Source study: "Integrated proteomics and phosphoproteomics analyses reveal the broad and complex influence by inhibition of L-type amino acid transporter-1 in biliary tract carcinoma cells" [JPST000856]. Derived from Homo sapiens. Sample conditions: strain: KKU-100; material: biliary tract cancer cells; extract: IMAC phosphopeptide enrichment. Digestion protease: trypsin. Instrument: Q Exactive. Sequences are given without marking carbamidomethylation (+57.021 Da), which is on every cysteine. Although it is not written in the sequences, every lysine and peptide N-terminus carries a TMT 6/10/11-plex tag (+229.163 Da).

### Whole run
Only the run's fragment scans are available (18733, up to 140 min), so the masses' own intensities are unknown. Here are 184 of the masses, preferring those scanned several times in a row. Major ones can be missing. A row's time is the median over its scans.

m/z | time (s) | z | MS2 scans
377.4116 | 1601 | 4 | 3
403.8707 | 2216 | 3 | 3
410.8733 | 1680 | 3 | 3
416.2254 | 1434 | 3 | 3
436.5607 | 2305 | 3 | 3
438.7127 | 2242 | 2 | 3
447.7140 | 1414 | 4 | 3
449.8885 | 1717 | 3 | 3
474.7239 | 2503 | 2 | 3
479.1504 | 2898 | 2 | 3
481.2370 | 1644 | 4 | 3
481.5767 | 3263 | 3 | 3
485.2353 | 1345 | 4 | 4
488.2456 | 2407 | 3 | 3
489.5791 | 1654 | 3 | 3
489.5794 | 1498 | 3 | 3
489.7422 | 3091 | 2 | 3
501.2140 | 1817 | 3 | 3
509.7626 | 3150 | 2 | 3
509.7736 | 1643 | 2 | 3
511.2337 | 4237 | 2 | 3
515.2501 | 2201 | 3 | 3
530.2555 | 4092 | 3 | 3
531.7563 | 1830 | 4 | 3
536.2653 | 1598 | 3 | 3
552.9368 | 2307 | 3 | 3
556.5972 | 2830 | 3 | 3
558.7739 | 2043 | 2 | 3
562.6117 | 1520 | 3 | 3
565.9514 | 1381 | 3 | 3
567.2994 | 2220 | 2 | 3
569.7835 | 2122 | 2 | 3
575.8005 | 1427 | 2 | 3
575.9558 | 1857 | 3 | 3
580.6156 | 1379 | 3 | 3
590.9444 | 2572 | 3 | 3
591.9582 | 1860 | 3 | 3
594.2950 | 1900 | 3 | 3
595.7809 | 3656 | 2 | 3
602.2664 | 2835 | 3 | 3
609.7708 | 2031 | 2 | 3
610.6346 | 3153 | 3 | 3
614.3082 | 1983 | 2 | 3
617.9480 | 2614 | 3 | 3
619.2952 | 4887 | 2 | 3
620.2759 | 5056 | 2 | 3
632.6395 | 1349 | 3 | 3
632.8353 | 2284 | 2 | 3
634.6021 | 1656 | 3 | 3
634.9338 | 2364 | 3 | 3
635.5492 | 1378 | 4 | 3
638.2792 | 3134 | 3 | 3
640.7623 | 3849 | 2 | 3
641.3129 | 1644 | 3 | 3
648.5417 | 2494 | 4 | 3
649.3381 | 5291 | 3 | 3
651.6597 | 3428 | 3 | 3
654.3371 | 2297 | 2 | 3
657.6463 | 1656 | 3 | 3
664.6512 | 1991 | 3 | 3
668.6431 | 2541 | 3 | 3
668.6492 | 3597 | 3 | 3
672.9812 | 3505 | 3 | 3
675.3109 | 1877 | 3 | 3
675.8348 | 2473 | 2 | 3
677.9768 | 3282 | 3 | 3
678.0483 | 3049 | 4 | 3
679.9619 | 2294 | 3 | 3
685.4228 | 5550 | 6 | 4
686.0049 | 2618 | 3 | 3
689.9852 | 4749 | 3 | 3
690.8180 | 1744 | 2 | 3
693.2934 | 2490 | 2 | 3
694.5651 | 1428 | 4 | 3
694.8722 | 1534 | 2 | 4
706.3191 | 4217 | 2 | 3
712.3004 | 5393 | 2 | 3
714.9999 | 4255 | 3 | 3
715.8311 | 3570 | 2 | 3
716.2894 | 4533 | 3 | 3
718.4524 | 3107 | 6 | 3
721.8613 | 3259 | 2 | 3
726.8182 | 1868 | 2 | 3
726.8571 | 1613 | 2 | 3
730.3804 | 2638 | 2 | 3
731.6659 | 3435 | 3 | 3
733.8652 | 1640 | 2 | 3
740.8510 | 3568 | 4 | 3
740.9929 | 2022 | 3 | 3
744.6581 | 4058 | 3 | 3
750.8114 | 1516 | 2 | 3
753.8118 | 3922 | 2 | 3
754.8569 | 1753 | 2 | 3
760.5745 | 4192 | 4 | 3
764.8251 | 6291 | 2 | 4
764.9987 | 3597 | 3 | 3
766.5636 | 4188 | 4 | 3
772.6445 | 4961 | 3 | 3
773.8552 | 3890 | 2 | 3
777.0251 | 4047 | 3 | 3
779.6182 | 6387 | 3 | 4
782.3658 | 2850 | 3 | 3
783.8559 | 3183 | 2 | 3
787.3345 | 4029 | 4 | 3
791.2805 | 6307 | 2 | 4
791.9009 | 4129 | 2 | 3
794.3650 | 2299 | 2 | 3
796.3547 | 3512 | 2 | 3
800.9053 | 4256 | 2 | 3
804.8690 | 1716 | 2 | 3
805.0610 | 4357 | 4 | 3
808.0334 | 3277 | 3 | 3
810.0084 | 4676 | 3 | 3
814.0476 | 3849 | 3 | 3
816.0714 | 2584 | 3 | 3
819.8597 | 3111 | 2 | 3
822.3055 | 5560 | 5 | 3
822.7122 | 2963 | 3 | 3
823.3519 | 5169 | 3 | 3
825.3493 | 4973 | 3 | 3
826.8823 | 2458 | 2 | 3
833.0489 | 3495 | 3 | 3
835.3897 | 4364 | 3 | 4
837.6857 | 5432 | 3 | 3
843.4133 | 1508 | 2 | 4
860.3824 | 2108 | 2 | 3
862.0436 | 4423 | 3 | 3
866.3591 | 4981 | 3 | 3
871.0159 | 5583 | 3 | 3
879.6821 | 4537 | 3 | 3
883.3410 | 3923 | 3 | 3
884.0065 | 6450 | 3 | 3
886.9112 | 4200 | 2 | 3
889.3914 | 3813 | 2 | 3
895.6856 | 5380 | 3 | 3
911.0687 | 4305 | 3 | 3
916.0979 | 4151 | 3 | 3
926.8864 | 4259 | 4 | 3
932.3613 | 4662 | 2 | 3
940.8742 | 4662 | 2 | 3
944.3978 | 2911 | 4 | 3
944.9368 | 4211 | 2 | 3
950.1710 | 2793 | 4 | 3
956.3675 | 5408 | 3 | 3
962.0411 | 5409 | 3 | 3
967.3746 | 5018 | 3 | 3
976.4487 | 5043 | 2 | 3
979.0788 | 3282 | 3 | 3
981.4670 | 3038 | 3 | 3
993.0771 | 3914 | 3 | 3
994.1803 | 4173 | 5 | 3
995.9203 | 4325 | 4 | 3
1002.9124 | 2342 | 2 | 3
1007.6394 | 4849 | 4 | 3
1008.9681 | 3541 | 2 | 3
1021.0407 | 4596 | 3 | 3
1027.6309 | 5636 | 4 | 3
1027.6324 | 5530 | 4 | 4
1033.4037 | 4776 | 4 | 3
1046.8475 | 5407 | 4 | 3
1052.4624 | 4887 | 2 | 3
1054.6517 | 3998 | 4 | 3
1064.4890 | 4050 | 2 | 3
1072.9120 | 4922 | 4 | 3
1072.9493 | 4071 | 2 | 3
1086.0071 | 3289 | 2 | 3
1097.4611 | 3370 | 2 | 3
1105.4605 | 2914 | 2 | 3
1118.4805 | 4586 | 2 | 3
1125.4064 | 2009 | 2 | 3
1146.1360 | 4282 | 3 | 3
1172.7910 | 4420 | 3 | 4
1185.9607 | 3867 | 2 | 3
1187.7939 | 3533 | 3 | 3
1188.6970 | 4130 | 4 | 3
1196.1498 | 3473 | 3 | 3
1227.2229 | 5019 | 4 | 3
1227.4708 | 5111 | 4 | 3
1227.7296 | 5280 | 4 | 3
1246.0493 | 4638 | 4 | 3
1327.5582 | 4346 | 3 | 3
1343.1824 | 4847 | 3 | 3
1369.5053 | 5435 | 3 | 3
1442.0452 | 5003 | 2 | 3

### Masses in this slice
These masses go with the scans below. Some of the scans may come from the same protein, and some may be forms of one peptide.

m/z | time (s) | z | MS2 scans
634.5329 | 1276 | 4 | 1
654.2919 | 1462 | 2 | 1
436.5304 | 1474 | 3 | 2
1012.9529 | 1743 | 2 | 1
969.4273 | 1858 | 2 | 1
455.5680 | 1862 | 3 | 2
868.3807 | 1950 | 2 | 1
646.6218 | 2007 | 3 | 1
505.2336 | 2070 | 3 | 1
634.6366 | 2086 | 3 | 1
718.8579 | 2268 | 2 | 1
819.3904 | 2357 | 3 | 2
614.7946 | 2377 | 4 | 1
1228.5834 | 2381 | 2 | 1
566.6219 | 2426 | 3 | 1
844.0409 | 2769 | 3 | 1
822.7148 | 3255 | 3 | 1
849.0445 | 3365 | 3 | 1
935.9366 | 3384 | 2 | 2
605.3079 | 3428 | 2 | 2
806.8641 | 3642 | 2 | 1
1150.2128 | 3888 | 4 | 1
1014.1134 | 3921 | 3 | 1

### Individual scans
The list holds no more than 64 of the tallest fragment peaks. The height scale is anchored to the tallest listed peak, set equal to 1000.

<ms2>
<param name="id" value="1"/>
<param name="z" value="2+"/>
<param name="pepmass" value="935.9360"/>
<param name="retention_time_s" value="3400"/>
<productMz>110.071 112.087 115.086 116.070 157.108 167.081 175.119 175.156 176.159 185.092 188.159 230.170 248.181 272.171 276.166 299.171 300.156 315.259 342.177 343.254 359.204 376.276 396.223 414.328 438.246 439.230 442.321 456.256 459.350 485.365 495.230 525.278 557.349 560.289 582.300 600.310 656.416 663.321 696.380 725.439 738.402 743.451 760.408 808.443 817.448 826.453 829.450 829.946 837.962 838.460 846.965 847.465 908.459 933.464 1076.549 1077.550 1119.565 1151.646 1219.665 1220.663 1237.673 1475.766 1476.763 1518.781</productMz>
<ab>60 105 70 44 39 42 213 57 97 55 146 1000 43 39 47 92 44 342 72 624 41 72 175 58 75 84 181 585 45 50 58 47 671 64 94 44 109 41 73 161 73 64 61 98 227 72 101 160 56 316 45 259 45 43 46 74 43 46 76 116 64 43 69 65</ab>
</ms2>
Peak labels:
m/z 112.087: immonium R-NH3
m/z 157.108: y1-H2O
m/z 167.081: int PS-H2O
m/z 175.119: y1
m/z 185.092: int PS
m/z 230.170: intact tag
m/z 315.259: a1
m/z 342.177: y3-NH3
m/z 343.254: b1
m/z 359.204: y3
m/z 414.328: a2
m/z 438.246: y4-H2O
m/z 439.230: y4-NH3
m/z 442.321: b2
m/z 456.256: y4
m/z 525.278: y5-H3PO4
m/z 557.349: b3
m/z 582.300: y6-H3PO4
m/z 656.416: b4
m/z 725.439: b5-H3PO4
m/z 738.402: y7-H3PO4
Matches:
  LVDVS(+79.97)PDRGS(+79.97)PPSR: 99%
Source protein: G2 and S phase-expressed protein 1 (GTSE1, Q9NYZ3)

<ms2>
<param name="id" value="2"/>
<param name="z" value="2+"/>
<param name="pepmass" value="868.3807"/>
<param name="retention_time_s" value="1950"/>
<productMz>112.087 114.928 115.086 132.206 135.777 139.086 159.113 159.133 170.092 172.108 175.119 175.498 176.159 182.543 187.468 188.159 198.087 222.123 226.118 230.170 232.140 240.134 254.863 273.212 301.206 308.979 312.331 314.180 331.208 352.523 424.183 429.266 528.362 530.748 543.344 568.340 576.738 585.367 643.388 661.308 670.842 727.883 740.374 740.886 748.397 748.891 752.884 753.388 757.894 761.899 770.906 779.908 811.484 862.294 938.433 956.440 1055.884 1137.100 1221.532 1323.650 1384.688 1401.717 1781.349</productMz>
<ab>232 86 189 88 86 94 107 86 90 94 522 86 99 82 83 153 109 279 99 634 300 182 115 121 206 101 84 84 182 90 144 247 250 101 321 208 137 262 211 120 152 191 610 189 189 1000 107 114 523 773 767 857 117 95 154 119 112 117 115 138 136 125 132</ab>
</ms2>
Peak labels:
m/z 112.087: immonium R-NH3
m/z 175.119: y1
m/z 230.170: intact tag
m/z 232.140: y2
m/z 273.212: a1
m/z 301.206: b1
m/z 314.180: y3-NH3
m/z 331.208: y3
m/z 429.266: b2
m/z 568.340: b3-NH3
m/z 585.367: b3
m/z 661.308: y6-H3PO4
m/z 1221.532: b8-NH3
Matches:
  AQRPQS(+79.97)CTS(+79.97)VGR: 85%
  AQRPQS(+79.97)CT(+79.97)SVGR: 10%
Localization is not certain.
Source protein: G2 and S phase-expressed protein 1 (GTSE1, Q9NYZ3)

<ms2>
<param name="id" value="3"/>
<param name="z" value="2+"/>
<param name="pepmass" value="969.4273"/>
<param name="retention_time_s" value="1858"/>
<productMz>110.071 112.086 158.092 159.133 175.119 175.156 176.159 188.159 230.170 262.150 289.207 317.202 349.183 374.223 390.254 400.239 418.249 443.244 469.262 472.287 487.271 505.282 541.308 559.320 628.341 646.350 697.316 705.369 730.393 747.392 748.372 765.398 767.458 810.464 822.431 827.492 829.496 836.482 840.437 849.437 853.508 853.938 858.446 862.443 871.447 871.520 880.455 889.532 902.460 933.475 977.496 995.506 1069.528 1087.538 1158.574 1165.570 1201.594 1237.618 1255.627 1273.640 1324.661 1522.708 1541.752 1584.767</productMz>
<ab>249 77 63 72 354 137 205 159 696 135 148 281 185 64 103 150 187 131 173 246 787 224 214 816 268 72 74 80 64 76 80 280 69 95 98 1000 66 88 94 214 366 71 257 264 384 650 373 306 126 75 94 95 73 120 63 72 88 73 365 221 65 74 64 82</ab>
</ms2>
Peak labels:
m/z 110.071: immonium H
m/z 112.086: immonium R-NH3
m/z 158.092: y1-NH3
m/z 175.119: y1
m/z 230.170: intact tag
m/z 262.150: y2
m/z 289.207: a1
m/z 317.202: b1
m/z 349.183: y3
m/z 390.254: a2
m/z 400.239: b2-H2O
m/z 418.249: b2
m/z 487.271: b3-H3PO4
m/z 541.308: y5-H2O
m/z 559.320: y5
m/z 628.341: y6-H3PO4
m/z 765.398: y7-H3PO4
m/z 840.437: b7-H3PO4
m/z 902.460: y8-H3PO4
m/z 977.496: b8-H3PO4
m/z 1087.538: y10-H3PO4
m/z 1158.574: y11-H3PO4
m/z 1255.627: y12-H3PO4
Matches:
  STS(+79.97)PAGQHHS(+79.97)PISSR: 98%
Source protein: Zinc finger CCCH domain-containing protein 13 (ZC3H13, Q5T200)

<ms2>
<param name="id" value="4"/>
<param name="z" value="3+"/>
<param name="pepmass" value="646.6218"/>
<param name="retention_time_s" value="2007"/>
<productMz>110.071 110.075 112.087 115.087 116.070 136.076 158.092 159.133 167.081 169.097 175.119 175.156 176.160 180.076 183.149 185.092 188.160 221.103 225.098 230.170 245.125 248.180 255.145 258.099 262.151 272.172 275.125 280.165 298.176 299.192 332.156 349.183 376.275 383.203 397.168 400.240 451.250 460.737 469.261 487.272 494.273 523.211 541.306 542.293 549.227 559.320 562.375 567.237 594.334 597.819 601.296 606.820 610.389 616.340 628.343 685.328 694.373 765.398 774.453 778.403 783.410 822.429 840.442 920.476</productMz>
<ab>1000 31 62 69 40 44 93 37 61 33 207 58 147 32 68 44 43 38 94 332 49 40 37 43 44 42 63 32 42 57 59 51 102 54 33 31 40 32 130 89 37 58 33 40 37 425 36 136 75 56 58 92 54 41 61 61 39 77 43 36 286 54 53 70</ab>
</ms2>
Same neutral mass as scan 3, at another charge, but 2 min later. A modification may sit on another residue here, which would move the fragments between the two sites. Recurring here: scan 3's y1, y2, y3 and y5.
Peak labels:
m/z 110.071: immonium H
m/z 112.087: immonium R-NH3
m/z 158.092: y1-NH3
m/z 167.081: int SP-H2O
m/z 169.097: int PA
m/z 175.119: y1
m/z 185.092: int SP
m/z 230.170: intact tag
m/z 245.125: y2-NH3
m/z 262.151: y2
m/z 275.125: int HH
m/z 280.165: y5^2
m/z 298.176: int PIS
m/z 332.156: y3-NH3
m/z 349.183: y3
m/z 383.203: y7-H3PO4^2
m/z 397.168: b1
m/z 400.240: b2-H3PO4
m/z 487.272: b3-H3PO4
m/z 541.306: y5-H2O
m/z 542.293: y5-NH3
m/z 559.320: y5
m/z 567.237: b3-H2O
m/z 628.343: y6-H3PO4
m/z 765.398: y7-H3PO4
m/z 840.442: b7-H3PO4
Matches:
  S(+79.97)TSPAGQHHS(+79.97)PISSR: 90%
Source protein: Zinc finger CCCH domain-containing protein 13 (ZC3H13, Q5T200)

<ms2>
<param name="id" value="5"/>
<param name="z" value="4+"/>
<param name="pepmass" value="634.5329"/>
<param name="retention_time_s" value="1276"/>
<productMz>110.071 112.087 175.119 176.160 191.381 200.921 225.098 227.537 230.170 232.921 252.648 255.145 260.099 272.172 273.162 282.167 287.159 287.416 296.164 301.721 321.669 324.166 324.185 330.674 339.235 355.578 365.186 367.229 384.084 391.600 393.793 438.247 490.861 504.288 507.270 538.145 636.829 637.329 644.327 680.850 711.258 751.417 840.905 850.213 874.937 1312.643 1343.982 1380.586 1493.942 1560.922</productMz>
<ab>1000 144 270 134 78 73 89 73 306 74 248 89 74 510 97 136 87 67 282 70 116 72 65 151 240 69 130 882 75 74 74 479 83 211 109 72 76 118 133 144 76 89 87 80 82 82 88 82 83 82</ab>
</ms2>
Peak labels:
m/z 110.071: immonium H
m/z 112.087: immonium R-NH3
m/z 175.119: y1
m/z 225.098: int HS
m/z 230.170: intact tag
m/z 252.648: b2^2
m/z 255.145: y2-NH3
m/z 260.099: y4-NH3^2
m/z 272.172: y2
m/z 287.159: b3-H2O^2
m/z 296.164: b3^2
m/z 330.674: b4-H3PO4^2
m/z 339.235: a1
m/z 367.229: b1
m/z 438.247: y4-H3PO4
m/z 504.288: b2
Matches:
  HHSS(+79.97)SSQSGSSIQRHSPS(+79.97)PR: 35%
  HHSSSSQSGSSIQRHS(+79.97)PS(+79.97)PR: 20%
  HHS(+79.97)SSSQSGSSIQRHSPS(+79.97)PR: 10%
Localization is not certain.
Source protein: Zinc finger CCCH domain-containing protein 13 (ZC3H13, Q5T200), if the peptide is right

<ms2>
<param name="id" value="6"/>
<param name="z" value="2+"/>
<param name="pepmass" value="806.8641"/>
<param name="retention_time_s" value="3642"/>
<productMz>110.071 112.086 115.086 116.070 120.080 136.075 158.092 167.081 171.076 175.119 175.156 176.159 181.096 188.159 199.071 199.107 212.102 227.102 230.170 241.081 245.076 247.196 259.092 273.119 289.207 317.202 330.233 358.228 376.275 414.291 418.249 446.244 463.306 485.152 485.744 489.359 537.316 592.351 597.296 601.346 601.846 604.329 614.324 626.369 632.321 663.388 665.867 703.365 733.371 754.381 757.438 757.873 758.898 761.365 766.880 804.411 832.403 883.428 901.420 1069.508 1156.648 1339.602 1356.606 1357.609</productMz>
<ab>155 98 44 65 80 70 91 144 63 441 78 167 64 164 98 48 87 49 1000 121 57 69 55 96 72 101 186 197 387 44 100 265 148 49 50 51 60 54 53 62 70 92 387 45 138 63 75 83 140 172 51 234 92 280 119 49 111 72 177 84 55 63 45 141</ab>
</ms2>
Peak labels:
m/z 112.086: immonium R-NH3
m/z 158.092: y1-NH3
m/z 175.119: y1
m/z 212.102: int PGG
m/z 230.170: intact tag
m/z 273.119: y2-NH3
m/z 289.207: a1
m/z 317.202: b1
m/z 418.249: a2
m/z 446.244: b2
m/z 597.296: y6-NH3
m/z 604.329: a3
m/z 614.324: y6
m/z 632.321: b3
m/z 733.371: a4
m/z 754.381: y8-H3PO4
m/z 757.873: prec-H3PO4^2
m/z 761.365: b4
m/z 804.411: a5
m/z 832.403: b5
m/z 883.428: y9-H3PO4
m/z 901.420: b6-H3PO4
m/z 1069.508: y10-H3PO4
Matches:
  SEWEAS(+79.97)PGGLDR: 99%
Source protein: Sodium-coupled neutral amino acid transporter 7 (SLC38A7, Q9NVC3)

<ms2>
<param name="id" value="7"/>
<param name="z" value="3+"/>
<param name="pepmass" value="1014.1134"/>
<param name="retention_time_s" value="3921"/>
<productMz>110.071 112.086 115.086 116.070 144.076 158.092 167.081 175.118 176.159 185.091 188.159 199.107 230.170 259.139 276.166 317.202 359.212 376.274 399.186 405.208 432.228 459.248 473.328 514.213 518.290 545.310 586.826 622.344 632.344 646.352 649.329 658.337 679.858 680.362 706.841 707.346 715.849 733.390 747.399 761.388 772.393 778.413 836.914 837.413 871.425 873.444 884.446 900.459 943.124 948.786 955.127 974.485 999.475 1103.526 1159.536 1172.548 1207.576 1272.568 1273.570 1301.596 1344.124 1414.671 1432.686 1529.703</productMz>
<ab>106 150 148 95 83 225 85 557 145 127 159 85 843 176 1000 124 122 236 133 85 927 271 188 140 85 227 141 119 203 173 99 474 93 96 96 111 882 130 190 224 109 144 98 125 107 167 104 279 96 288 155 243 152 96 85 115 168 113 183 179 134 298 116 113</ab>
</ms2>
Peak labels:
m/z 112.086: immonium R-NH3
m/z 158.092: y1-NH3
m/z 167.081: int PS-H2O
m/z 175.118: y1
m/z 185.091: int PS
m/z 230.170: intact tag
m/z 259.139: y2-NH3
m/z 276.166: y2
m/z 317.202: b1
m/z 399.186: int PSVD
m/z 405.208: y3
m/z 432.228: b2
m/z 459.248: b6^2
m/z 514.213: int PSVDD
m/z 518.290: y4
m/z 545.310: b3
m/z 632.344: b4
m/z 646.352: y6
m/z 649.329: b10-H2O^2
m/z 658.337: b10^2
m/z 706.841: b11-H2O^2
m/z 707.346: b11-H2O^2 M+1
m/z 715.849: b11^2
m/z 733.390: a5
m/z 747.399: y7
m/z 761.388: b5
m/z 772.393: b12^2
m/z 836.914: b13^2
m/z 837.413: b13^2 M+1
m/z 871.425: b14-H3PO4^2
m/z 873.444: y9-H3PO4
m/z 900.459: b6-NH3
m/z 974.485: y10-H3PO4
m/z 1103.526: y11-H3PO4
Matches:
  SDISERPSVDDIES(+79.97)ETGS(+79.97)TGALETR: 90%
Source protein: Phospholipid transfer protein C2CD2L (C2CD2L, O14523)

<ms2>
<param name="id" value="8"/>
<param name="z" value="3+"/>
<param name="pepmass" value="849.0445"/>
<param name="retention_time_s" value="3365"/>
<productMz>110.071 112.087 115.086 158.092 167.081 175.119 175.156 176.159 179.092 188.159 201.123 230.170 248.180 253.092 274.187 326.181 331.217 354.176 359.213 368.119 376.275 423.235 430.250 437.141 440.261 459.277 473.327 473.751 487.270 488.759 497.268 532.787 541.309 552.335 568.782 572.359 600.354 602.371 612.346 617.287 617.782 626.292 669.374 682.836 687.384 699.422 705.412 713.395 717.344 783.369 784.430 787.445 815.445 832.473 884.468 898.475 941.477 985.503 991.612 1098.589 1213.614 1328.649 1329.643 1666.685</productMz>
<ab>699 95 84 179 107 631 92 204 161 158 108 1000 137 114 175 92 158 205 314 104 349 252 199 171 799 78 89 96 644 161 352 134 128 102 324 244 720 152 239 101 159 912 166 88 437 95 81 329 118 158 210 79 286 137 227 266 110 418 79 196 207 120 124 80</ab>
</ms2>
Peak labels:
m/z 110.071: immonium H
m/z 112.087: immonium R-NH3
m/z 158.092: y1-NH3
m/z 175.119: y1
m/z 201.123: int LS
m/z 230.170: intact tag
m/z 253.092: int HD
m/z 274.187: y2
m/z 331.217: a1
m/z 359.213: b1
m/z 368.119: int HDD
m/z 430.250: b2
m/z 437.141: int ATPS(+79.97)
m/z 440.261: y4-H3PO4
m/z 459.277: a3
m/z 487.270: b3
m/z 541.309: y5-H3PO4
m/z 568.782: b9-H3PO4^2
m/z 572.359: a4
m/z 600.354: b4
m/z 612.346: y6-H3PO4
m/z 626.292: b10-H3PO4^2
m/z 669.374: b5-H2O
m/z 682.836: b11-H3PO4^2
m/z 687.384: b5
m/z 713.395: y7-H3PO4
m/z 783.369: b13-H3PO4^2
m/z 784.430: y8-H3PO4
m/z 787.445: a6
m/z 815.445: b6
m/z 884.468: b7-H3PO4
m/z 898.475: y9-H3PO4
m/z 985.503: y10-H3PO4
m/z 1098.589: y11-H3PO4
m/z 1213.614: y12-H3PO4
m/z 1328.649: y13-H3PO4
m/z 1329.643: y13-H3PO4 M+1
Matches:
  EAGLSQS(+79.97)HDDLSNATATPS(+79.97)VR: 95%
Source protein: Phospholipid transfer protein C2CD2L (C2CD2L, O14523)

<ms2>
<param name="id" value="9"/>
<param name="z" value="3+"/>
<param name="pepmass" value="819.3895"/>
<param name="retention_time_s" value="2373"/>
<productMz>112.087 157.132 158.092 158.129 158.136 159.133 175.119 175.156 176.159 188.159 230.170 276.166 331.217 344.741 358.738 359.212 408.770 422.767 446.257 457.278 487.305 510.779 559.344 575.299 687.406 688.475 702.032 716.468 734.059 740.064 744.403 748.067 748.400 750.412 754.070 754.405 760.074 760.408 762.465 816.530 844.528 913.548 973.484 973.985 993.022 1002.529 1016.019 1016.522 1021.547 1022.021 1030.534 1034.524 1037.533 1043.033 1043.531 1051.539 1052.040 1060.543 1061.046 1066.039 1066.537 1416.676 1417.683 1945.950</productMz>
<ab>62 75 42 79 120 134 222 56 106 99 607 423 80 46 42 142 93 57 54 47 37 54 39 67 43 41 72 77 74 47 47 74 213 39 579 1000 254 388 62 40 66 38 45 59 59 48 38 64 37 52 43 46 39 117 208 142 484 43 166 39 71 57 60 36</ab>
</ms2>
Peak labels:
m/z 112.087: immonium R-NH3
m/z 158.092: y1-NH3
m/z 175.119: y1
m/z 230.170: intact tag
m/z 276.166: y2
m/z 331.217: a1
m/z 358.738: b2^2
m/z 359.212: b1
m/z 422.767: b3^2
m/z 446.257: y5^2
m/z 457.278: b4-H3PO4^2
m/z 510.779: y6^2
m/z 575.299: y7^2
m/z 688.475: a2
m/z 716.468: b2
m/z 762.465: y4
m/z 816.530: a3
m/z 844.528: b3
m/z 913.548: b4-H3PO4
Matches:
  EKQS(+79.97)S(+79.97)EEEEKETR: 99%
Source protein: Zinc transporter SLC39A7 (SLC39A7, Q92504)

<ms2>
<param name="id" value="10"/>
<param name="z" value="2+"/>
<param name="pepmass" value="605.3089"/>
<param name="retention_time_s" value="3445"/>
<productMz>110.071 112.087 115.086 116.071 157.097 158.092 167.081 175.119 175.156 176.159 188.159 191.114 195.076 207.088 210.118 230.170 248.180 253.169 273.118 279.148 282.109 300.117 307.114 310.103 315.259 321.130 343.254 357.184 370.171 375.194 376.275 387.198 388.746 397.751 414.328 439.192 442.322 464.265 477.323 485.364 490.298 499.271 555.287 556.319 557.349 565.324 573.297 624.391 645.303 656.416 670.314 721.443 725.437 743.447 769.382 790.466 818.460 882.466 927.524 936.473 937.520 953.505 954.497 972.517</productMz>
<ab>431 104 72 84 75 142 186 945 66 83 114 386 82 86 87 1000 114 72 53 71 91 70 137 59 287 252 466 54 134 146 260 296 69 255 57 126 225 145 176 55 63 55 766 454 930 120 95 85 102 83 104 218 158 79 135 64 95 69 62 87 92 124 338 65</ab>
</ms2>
Relative to scan 1, the neutral mass is about 661.25 Da lighter. Shared peaks include that scan's b1, b2, b3, b4 and y1.
Peak labels:
m/z 112.087: immonium R-NH3
m/z 158.092: y1-NH3
m/z 175.119: y1
m/z 230.170: intact tag
m/z 273.118: y2-NH3
m/z 315.259: a1
m/z 343.254: b1
m/z 370.171: y3-NH3
m/z 387.198: y3
m/z 414.328: a2
m/z 442.322: b2
m/z 555.287: y5-H3PO4
m/z 556.319: prec-H3PO4^2
m/z 557.349: b3
m/z 656.416: b4
m/z 670.314: y6-H3PO4
m/z 725.437: b5-H3PO4
m/z 769.382: y7-H3PO4
m/z 937.520: b7-H3PO4
Matches:
  LVDVS(+79.97)PDR: 99%
Source protein: G2 and S phase-expressed protein 1 (GTSE1, Q9NYZ3)

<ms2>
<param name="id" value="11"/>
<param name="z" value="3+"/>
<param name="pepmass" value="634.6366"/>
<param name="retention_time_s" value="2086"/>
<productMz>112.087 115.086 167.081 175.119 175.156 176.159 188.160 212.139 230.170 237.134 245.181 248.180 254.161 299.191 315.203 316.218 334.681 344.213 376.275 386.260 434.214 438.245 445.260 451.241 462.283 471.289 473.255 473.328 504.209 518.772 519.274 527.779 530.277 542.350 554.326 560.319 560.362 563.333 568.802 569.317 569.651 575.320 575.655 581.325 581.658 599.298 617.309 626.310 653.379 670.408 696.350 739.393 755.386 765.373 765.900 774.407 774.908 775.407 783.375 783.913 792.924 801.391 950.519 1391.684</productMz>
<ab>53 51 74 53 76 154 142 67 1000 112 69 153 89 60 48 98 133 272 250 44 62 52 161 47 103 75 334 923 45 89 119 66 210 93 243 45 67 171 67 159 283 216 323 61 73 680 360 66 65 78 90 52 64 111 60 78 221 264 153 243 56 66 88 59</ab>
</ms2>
Peak labels:
m/z 112.087: immonium R-NH3
m/z 230.170: intact tag
m/z 316.218: a1
m/z 344.213: b1
m/z 376.275: y1
m/z 445.260: a2
m/z 462.283: y6-H3PO4^2
m/z 473.255: b2
m/z 473.328: y2
m/z 518.772: b8-H3PO4^2
m/z 530.277: b3
m/z 542.350: y3-H3PO4
m/z 599.298: b4-H2O
m/z 617.309: b4
m/z 670.408: y4-H3PO4
m/z 696.350: b5-H2O
Matches:
  NEGSPS(+79.97)PRQS(+79.97)PK: 45%
  NEGS(+79.97)PSPRQS(+79.97)PK: 40%
  NEGS(+79.97)PS(+79.97)PRQSPK: 10%
Localization is not certain.
Source protein: Zinc finger CCCH domain-containing protein 13 (ZC3H13, Q5T200)

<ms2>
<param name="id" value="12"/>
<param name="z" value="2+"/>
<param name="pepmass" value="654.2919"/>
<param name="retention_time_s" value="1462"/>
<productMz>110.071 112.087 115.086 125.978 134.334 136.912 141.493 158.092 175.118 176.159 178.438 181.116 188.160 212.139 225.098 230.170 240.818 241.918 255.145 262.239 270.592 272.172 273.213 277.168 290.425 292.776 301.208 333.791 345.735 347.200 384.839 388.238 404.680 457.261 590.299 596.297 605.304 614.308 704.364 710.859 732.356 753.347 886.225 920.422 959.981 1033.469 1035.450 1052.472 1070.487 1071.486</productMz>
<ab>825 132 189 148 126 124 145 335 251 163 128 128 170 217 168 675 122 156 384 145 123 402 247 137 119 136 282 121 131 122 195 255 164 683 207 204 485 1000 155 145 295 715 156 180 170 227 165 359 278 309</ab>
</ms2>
Peak labels:
m/z 110.071: immonium H
m/z 112.087: immonium R-NH3
m/z 158.092: y1-NH3
m/z 175.118: y1
m/z 230.170: intact tag
m/z 255.145: y2-NH3
m/z 272.172: y2
m/z 273.213: a1
m/z 301.208: b1
m/z 388.238: b2
m/z 457.261: b3-H3PO4
m/z 605.304: prec-H3PO4^2
m/z 753.347: y6
Matches:
  ASS(+79.97)PCHSPR: 90%
  ASSPCHS(+79.97)PR: 10%
Localization is not certain.
Source protein: Kinesin-like protein KIF18B (KIF18B, Q86Y91)

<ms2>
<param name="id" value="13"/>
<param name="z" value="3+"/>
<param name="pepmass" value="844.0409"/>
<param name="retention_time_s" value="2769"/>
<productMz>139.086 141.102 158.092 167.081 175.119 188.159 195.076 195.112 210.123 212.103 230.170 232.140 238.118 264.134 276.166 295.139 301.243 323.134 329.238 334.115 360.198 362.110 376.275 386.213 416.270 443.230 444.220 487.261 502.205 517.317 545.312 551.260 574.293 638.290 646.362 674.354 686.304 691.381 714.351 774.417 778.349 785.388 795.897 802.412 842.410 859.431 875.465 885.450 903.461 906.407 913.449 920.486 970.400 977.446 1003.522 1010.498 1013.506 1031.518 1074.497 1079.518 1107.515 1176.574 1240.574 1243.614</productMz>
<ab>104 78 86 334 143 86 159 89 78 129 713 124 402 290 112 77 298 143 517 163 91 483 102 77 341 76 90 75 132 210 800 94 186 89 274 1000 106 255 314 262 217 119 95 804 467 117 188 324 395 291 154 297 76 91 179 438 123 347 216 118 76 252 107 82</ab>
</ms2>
Peak labels:
m/z 158.092: y1-NH3
m/z 175.119: y1
m/z 230.170: intact tag
m/z 232.140: y2
m/z 301.243: a1
m/z 329.238: b1
m/z 362.110: int PPS(+79.97)
m/z 386.213: y4-CH4SO
m/z 416.270: b2
m/z 487.261: y5-CH4SO
m/z 517.317: a3
m/z 545.312: b3
m/z 551.260: y5
m/z 574.293: y6-CH4SO
m/z 638.290: y6
m/z 646.362: a4
m/z 674.354: b4
m/z 774.417: a5
m/z 778.349: y8-CH4SO
m/z 785.388: b5-NH3
m/z 802.412: b5
m/z 875.465: a6
m/z 885.450: b6-H2O
m/z 903.461: b6
m/z 906.407: y10-CH4SO
m/z 970.400: y10
m/z 977.446: y11-CH4SO
m/z 1003.522: a7
m/z 1013.506: b7-H2O
m/z 1031.518: b7
m/z 1074.497: y12-CH4SO
Matches:
  VSEEQTQPPS(+79.97)PAGAGM(+15.99)STAM(+15.99)GR: 98%
Source protein: Gamma-interferon-inducible protein 16 (IFI16, Q16666)

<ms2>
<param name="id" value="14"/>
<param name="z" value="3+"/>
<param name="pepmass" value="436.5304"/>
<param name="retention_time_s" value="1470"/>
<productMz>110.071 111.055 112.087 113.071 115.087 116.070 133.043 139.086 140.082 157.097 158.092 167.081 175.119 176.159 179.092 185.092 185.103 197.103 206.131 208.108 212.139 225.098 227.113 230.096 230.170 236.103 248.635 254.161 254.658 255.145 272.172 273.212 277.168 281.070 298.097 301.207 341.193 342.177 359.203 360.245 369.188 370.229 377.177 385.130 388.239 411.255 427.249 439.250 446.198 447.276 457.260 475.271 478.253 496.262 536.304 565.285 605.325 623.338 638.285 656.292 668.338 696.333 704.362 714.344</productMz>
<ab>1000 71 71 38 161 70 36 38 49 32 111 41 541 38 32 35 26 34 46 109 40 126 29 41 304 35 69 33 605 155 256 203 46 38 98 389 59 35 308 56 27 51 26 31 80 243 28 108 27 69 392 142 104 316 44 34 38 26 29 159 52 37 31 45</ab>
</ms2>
The same neutral mass as scan 12, in a different charge state and at about the same time. Shared peaks include that scan's b1, b2, y1 and y2.
Peak labels:
m/z 110.071: immonium H
m/z 112.087: immonium R-NH3
m/z 133.043: immonium C(cam)
m/z 157.097: int SP-CO
m/z 158.092: y1-NH3
m/z 167.081: int SP-H2O
m/z 175.119: y1
m/z 185.092: int SP
m/z 197.103: int HS-CO
m/z 225.098: int HS
m/z 230.170: intact tag
m/z 248.635: y4^2
m/z 254.161: y2-H2O
m/z 255.145: y2-NH3
m/z 272.172: y2
m/z 273.212: a1
m/z 298.097: int CH
m/z 301.207: b1
m/z 341.193: y3-H2O
m/z 342.177: y3-NH3
m/z 359.203: y3
m/z 360.245: a2
m/z 370.229: b2-H2O
m/z 377.177: y6^2
m/z 385.130: int CHS
m/z 388.239: b2
m/z 457.260: b3-H3PO4
m/z 478.253: y4-H2O
m/z 496.262: y4
m/z 638.285: y5-H2O
m/z 656.292: y5
m/z 714.344: b5-H3PO4
Matches:
  ASS(+79.97)PCHSPR: 98%
Source protein: Kinesin-like protein KIF18B (KIF18B, Q86Y91)

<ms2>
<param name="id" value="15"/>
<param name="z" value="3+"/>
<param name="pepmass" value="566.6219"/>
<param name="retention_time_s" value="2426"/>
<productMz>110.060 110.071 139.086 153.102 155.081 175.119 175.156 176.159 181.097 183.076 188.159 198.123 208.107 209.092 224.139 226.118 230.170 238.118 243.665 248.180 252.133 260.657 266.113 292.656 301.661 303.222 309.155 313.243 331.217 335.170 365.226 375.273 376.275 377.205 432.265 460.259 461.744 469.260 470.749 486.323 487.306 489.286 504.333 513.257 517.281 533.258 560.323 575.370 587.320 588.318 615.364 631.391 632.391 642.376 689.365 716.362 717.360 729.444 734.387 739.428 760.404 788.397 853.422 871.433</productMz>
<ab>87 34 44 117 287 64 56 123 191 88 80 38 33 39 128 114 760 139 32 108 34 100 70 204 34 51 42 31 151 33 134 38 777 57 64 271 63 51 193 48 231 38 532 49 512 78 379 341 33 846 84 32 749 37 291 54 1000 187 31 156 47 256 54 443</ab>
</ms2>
Peak labels:
m/z 155.081: int PG
m/z 226.118: int PGA
m/z 230.170: intact tag
m/z 303.222: a1
m/z 331.217: b1
m/z 365.226: y5^2
m/z 376.275: y1
m/z 432.265: a2
m/z 460.259: b2
m/z 486.323: y2-H2O
m/z 487.306: y2-NH3
m/z 489.286: a3
m/z 504.333: y2
m/z 517.281: b3
m/z 560.323: a4
m/z 575.370: y3
m/z 588.318: b4
m/z 615.364: y4-NH3
m/z 632.391: y4
m/z 689.365: a5
m/z 717.360: b5
m/z 729.444: y5
m/z 760.404: a6
m/z 788.397: b6
m/z 871.433: b7-H3PO4
Matches:
  TEGAEAT(+79.97)PGAQK: 99%
Source protein: Gamma-interferon-inducible protein 16 (IFI16, Q16666)

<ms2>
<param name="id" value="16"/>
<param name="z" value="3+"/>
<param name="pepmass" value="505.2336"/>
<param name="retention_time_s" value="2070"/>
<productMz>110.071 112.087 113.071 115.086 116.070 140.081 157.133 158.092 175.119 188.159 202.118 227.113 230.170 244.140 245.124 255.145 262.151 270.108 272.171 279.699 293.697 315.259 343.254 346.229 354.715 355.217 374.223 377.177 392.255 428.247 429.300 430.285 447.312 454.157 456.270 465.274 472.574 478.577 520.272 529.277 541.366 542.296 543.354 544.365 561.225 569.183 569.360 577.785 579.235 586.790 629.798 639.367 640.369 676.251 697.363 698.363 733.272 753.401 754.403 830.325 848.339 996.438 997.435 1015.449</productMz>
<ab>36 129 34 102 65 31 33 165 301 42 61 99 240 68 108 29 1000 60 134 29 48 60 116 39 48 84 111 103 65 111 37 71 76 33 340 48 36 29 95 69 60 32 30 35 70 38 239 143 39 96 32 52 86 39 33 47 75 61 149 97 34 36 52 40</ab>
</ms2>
Peak labels:
m/z 112.087: immonium R-NH3
m/z 158.092: y1-NH3
m/z 175.119: y1
m/z 230.170: intact tag
m/z 244.140: y2-H2O
m/z 245.124: y2-NH3
m/z 262.151: y2
m/z 270.108: int PGD
m/z 293.697: b3^2
m/z 315.259: a1
m/z 343.254: b1
m/z 377.177: y3
m/z 428.247: b6^2
m/z 430.285: b2
m/z 472.574: prec-H3PO4^3
m/z 520.272: b8-H3PO4^2
m/z 561.225: y5-H3PO4
m/z 569.360: b3-NH3
m/z 577.785: b9-H3PO4^2
m/z 676.251: y6-H3PO4
m/z 733.272: y7-H3PO4
m/z 830.325: y8-H3PO4
Matches:
  ISRPGDS(+79.97)DDSR: 99%
Source protein: Heterogeneous nuclear ribonucleoprotein L (HNRNPL, P14866)

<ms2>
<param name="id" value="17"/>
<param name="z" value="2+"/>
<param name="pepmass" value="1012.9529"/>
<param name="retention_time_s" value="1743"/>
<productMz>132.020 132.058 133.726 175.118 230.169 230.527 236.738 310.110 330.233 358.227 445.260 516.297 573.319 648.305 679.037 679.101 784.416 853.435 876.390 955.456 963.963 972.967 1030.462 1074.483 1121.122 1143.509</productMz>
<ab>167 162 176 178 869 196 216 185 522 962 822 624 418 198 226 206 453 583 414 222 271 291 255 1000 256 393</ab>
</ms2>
Peak labels:
m/z 175.118: y1
m/z 230.169: intact tag
m/z 330.233: a1
m/z 358.227: b1
m/z 445.260: b2
m/z 516.297: b3
m/z 573.319: b4
m/z 648.305: y8
m/z 784.416: b6
m/z 853.435: b7-H3PO4
m/z 876.390: y12
m/z 963.963: prec-H3PO4^2
m/z 1030.462: b8-H2O
m/z 1074.483: y14
m/z 1143.509: y15-H3PO4
Matches:
  QSAGPNS(+79.97)PTGGGGGGGSGGTR: 90%
Source protein: Zinc finger SWIM domain-containing protein 8 (ZSWIM8, A7E2V4)

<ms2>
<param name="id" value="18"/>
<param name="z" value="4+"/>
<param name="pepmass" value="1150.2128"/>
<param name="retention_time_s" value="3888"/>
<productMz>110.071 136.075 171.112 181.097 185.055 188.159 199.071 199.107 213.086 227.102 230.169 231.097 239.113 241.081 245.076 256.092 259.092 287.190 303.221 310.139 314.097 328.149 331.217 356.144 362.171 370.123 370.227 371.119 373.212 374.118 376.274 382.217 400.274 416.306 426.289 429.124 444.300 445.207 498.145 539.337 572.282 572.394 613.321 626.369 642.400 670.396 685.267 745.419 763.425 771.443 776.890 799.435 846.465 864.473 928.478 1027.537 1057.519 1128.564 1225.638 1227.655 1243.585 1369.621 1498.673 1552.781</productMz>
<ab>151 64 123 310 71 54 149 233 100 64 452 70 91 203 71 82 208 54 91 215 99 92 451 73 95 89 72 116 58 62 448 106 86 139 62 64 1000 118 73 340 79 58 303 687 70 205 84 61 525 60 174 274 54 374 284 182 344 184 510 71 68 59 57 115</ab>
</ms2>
Peak labels: nothing assigned
Matches: none found

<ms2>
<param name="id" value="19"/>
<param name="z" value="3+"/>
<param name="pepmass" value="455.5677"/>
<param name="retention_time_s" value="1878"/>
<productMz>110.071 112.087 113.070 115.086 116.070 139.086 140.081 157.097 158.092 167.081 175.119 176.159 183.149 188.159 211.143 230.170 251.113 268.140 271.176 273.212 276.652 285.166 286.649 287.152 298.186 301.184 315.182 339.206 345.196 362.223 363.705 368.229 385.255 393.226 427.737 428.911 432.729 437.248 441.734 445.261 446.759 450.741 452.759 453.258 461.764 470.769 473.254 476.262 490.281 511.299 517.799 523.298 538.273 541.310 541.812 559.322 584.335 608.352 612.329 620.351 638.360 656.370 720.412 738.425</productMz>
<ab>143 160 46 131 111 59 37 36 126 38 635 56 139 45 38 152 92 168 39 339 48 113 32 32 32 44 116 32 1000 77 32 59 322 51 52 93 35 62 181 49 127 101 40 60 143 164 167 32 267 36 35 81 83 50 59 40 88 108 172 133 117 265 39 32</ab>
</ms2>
Peak labels:
m/z 112.087: immonium R-NH3
m/z 158.092: y1-NH3
m/z 175.119: y1
m/z 183.149: int PI-CO
m/z 211.143: int PI
m/z 230.170: intact tag
m/z 271.176: y2-NH3
m/z 285.166: int QR
m/z 315.182: b3^2
m/z 345.196: b1
m/z 363.705: b4^2
m/z 368.229: y3-NH3
m/z 385.255: y3
m/z 441.734: b6-H3PO4^2
m/z 445.261: a2
m/z 461.764: y8-H3PO4^2
m/z 473.254: b2
m/z 541.310: y5-H3PO4
m/z 612.329: b3-NH3
m/z 638.360: y6-H3PO4
Matches:
  DQRPSS(+79.97)PIR: 85%
  DQRPS(+79.97)SPIR: 10%
Localization is not certain.
Source protein: Zinc finger CCCH domain-containing protein 13 (ZC3H13, Q5T200)

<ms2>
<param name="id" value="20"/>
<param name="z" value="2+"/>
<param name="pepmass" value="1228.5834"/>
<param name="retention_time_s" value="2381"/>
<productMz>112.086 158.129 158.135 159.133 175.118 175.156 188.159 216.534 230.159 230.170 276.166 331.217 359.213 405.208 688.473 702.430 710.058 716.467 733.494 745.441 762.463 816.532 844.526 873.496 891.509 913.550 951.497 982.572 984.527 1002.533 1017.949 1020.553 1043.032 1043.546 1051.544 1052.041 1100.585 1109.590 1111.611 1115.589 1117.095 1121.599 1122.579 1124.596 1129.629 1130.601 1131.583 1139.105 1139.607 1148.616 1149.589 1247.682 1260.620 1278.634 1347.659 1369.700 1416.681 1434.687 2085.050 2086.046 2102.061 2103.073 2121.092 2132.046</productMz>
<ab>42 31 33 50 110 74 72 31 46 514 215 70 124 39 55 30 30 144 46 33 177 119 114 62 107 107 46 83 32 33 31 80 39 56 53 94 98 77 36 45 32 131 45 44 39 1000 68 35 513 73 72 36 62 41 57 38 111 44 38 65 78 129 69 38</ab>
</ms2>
Same neutral mass as scan 9, in a different charge state and at about the same time. The peaks in common include that scan's b1, b2, b3, y1, y2 and y4.
Peak labels:
m/z 112.086: immonium R-NH3
m/z 175.118: y1
m/z 230.170: intact tag
m/z 276.166: y2
m/z 331.217: a1
m/z 359.213: b1
m/z 405.208: y3
m/z 688.473: a2
m/z 716.467: b2
m/z 745.441: y4-NH3
m/z 762.463: y4
m/z 816.532: a3
m/z 844.526: b3
m/z 873.496: y5-H2O
m/z 891.509: y5
m/z 913.550: b4-H3PO4
m/z 1002.533: y6-H2O
m/z 1020.553: y6
m/z 1131.583: y7-H2O
m/z 1149.589: y7
m/z 1260.620: y8-H2O
m/z 1278.634: y8
m/z 1347.659: y9-H3PO4
Matches:
  EKQS(+79.97)S(+79.97)EEEEKETR: 99%
Source protein: Zinc transporter SLC39A7 (SLC39A7, Q92504)

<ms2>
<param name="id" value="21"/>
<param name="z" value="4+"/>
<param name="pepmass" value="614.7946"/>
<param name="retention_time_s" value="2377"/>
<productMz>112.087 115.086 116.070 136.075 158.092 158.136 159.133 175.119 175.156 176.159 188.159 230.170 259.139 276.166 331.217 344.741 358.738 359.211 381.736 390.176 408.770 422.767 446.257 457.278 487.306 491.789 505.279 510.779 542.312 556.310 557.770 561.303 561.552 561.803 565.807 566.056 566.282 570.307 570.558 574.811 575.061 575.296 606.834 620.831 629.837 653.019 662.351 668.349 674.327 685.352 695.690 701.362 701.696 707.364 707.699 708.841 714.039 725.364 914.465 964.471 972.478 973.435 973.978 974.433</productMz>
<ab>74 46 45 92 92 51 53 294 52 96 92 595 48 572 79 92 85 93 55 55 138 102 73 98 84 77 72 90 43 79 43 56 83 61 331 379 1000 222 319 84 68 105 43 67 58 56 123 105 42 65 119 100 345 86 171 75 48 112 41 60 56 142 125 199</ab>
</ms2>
Same neutral mass as scan 9, at another charge and at about the same time. Shared peaks include scan 9's b1, b2^2, b3^2, y1, y2, y5^2, y6^2 and y7^2.
Peak labels:
m/z 112.087: immonium R-NH3
m/z 158.092: y1-NH3
m/z 175.119: y1
m/z 230.170: intact tag
m/z 259.139: y2-NH3
m/z 276.166: y2
m/z 331.217: a1
m/z 358.738: b2^2
m/z 359.211: b1
m/z 381.736: y4^2
m/z 422.767: b3^2
m/z 446.257: y5^2
m/z 457.278: b4-H3PO4^2
m/z 510.779: y6^2
m/z 575.296: y7^2
m/z 674.327: y9-H3PO4^2
Matches:
  EKQS(+79.97)S(+79.97)EEEEKETR: 99%
Source protein: Zinc transporter SLC39A7 (SLC39A7, Q92504)

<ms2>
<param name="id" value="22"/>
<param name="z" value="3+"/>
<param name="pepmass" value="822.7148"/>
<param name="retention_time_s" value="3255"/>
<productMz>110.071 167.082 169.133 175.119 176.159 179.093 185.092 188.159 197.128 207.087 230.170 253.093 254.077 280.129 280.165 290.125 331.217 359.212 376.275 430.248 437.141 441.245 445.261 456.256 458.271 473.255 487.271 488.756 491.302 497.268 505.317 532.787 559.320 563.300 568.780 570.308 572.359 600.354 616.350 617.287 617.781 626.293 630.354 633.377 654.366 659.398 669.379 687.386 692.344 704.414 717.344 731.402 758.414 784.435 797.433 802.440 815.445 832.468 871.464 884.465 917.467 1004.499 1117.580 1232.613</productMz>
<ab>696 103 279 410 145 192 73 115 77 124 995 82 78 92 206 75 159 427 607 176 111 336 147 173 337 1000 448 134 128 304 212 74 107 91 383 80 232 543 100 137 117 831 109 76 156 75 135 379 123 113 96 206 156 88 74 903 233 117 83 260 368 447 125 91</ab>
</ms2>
Relative to scan 8, this peptide measures about 78.99 Da lighter. Recurring here: that scan's b1, b2, b3, b4, b5, b6 and y1.
Peak labels:
m/z 110.071: immonium H
m/z 167.082: int PS-H2O
m/z 175.119: y1
m/z 185.092: int PS
m/z 230.170: intact tag
m/z 253.093: int HD
m/z 280.165: y5^2
m/z 331.217: a1
m/z 359.212: b1
m/z 430.248: b2
m/z 441.245: y4-NH3
m/z 458.271: y4
m/z 487.271: b3
m/z 559.320: y5
m/z 568.780: b9-H2O^2
m/z 572.359: a4
m/z 600.354: b4
m/z 626.293: b10-H2O^2
m/z 630.354: y6
m/z 669.379: b5-H2O
m/z 687.386: b5
m/z 731.402: y7
m/z 784.435: y8-H2O
m/z 797.433: b6-H2O
m/z 802.440: y8
m/z 815.445: b6
m/z 884.465: b7-H2O
m/z 917.467: y9
Matches:
  EAGLSQSHDDLS(+79.97)N(+0.98)ATATPSVR: 70%
  EAGLSQS(+79.97)HDDLSNATATPSVR via the M+1 peak: 20%
Source protein: Phospholipid transfer protein C2CD2L (C2CD2L, O14523)

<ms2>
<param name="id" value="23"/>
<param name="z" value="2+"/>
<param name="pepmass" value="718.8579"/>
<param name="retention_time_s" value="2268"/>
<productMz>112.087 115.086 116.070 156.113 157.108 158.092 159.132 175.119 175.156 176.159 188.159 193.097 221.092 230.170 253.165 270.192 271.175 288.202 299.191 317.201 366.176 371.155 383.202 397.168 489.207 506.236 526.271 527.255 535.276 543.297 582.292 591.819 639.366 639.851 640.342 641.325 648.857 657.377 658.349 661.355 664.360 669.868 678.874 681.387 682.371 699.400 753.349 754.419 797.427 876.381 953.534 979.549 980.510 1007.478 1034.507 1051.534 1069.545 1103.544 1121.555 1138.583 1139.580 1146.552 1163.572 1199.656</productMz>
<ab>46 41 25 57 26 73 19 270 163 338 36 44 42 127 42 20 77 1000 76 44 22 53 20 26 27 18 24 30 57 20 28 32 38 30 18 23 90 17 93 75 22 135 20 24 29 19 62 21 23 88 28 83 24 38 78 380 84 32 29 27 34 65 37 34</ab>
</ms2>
Peak labels:
m/z 112.087: immonium R-NH3
m/z 157.108: y1-H2O
m/z 158.092: y1-NH3
m/z 175.119: y1
m/z 230.170: intact tag
m/z 270.192: y2-H2O
m/z 271.175: y2-NH3
m/z 288.202: y2
m/z 371.155: int PTGD
m/z 383.202: int PER
m/z 397.168: b1
m/z 526.271: b8-H3PO4^2
m/z 640.342: y6-H2O
m/z 641.325: y6-NH3
m/z 658.349: y6
m/z 669.868: prec-H3PO4^2
m/z 681.387: b4-H3PO4
m/z 797.427: y7-NH3
m/z 1051.534: b8-H3PO4
Matches:
  S(+79.97)PERPTGDLR: 70%
  SPERPT(+79.97)GDLR: 25%
Localization is not certain.
Source protein: Zinc finger CCCH domain-containing protein 13 (ZC3H13, Q5T200)

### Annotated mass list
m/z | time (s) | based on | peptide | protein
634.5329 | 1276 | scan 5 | HHSS(+79.97)SSQSGSSIQRHSPS(+79.97)PR (only a guess) | ZC3H13, if the peptide is right
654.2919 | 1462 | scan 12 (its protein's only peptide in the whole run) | ASS(+79.97)PCHSPR (site uncertain) | KIF18B (rests on one peptide)
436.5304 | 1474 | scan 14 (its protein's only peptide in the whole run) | ASS(+79.97)PCHSPR | KIF18B (rests on one peptide)
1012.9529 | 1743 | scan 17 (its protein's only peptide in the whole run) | QSAGPNS(+79.97)PTGGGGGGGSGGTR | ZSWIM8 (rests on one peptide)
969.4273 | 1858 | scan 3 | STS(+79.97)PAGQHHS(+79.97)PISSR | ZC3H13
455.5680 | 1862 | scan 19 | DQRPSS(+79.97)PIR (site uncertain) | ZC3H13
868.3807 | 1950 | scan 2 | AQRPQS(+79.97)CTS(+79.97)VGR (site uncertain) | GTSE1
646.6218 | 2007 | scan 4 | S(+79.97)TSPAGQHHS(+79.97)PISSR | ZC3H13
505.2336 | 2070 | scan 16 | ISRPGDS(+79.97)DDSR | HNRNPL
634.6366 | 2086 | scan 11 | NEGSPS(+79.97)PRQS(+79.97)PK (site uncertain) | ZC3H13
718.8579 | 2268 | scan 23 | S(+79.97)PERPTGDLR (site uncertain) | ZC3H13
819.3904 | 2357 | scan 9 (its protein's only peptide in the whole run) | EKQS(+79.97)S(+79.97)EEEEKETR | SLC39A7 (rests on one peptide)
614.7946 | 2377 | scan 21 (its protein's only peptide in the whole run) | EKQS(+79.97)S(+79.97)EEEEKETR | SLC39A7 (rests on one peptide)
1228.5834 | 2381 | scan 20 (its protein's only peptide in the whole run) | EKQS(+79.97)S(+79.97)EEEEKETR | SLC39A7 (rests on one peptide)
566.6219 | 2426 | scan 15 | TEGAEAT(+79.97)PGAQK | IFI16
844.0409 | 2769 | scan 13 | VSEEQTQPPS(+79.97)PAGAGM(+15.99)STAM(+15.99)GR | IFI16
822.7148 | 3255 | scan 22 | EAGLSQSHDDLS(+79.97)N(+0.98)ATATPSVR (modification uncertain) | C2CD2L
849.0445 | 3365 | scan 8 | EAGLSQS(+79.97)HDDLSNATATPS(+79.97)VR | C2CD2L
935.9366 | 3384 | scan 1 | LVDVS(+79.97)PDRGS(+79.97)PPSR | GTSE1
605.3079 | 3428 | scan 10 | LVDVS(+79.97)PDR | GTSE1
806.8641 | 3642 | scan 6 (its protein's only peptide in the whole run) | SEWEAS(+79.97)PGGLDR | SLC38A7 (rests on one peptide)
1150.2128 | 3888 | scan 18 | unknown | -
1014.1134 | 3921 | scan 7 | SDISERPSVDDIES(+79.97)ETGS(+79.97)TGALETR | C2CD2L

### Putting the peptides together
- Scans 1, 2 and 10: 3 peptides of G2 and S phase-expressed protein 1 (GTSE1, Q9NYZ3). These scans cover residues 491-502 and 590-603 of its 739 residues.
- Scans 3, 4, 11, 19 and 23: 4 peptides of Zinc finger CCCH domain-containing protein 13 (ZC3H13, Q5T200). These scans cover residues 77-86, 316-330, 638-646 and 828-839 of its 1668 residues. Scan 5 may belong here too.
- Scans 7, 8 and 22: 2 peptides of Phospholipid transfer protein C2CD2L (C2CD2L, O14523). These scans cover residues 606-630 and 656-676 of its 706 residues.
- Scans 13 and 15: 2 peptides of Gamma-interferon-inducible protein 16 (IFI16, Q16666). These scans cover residues 117-128 and 144-165 of its 785 residues.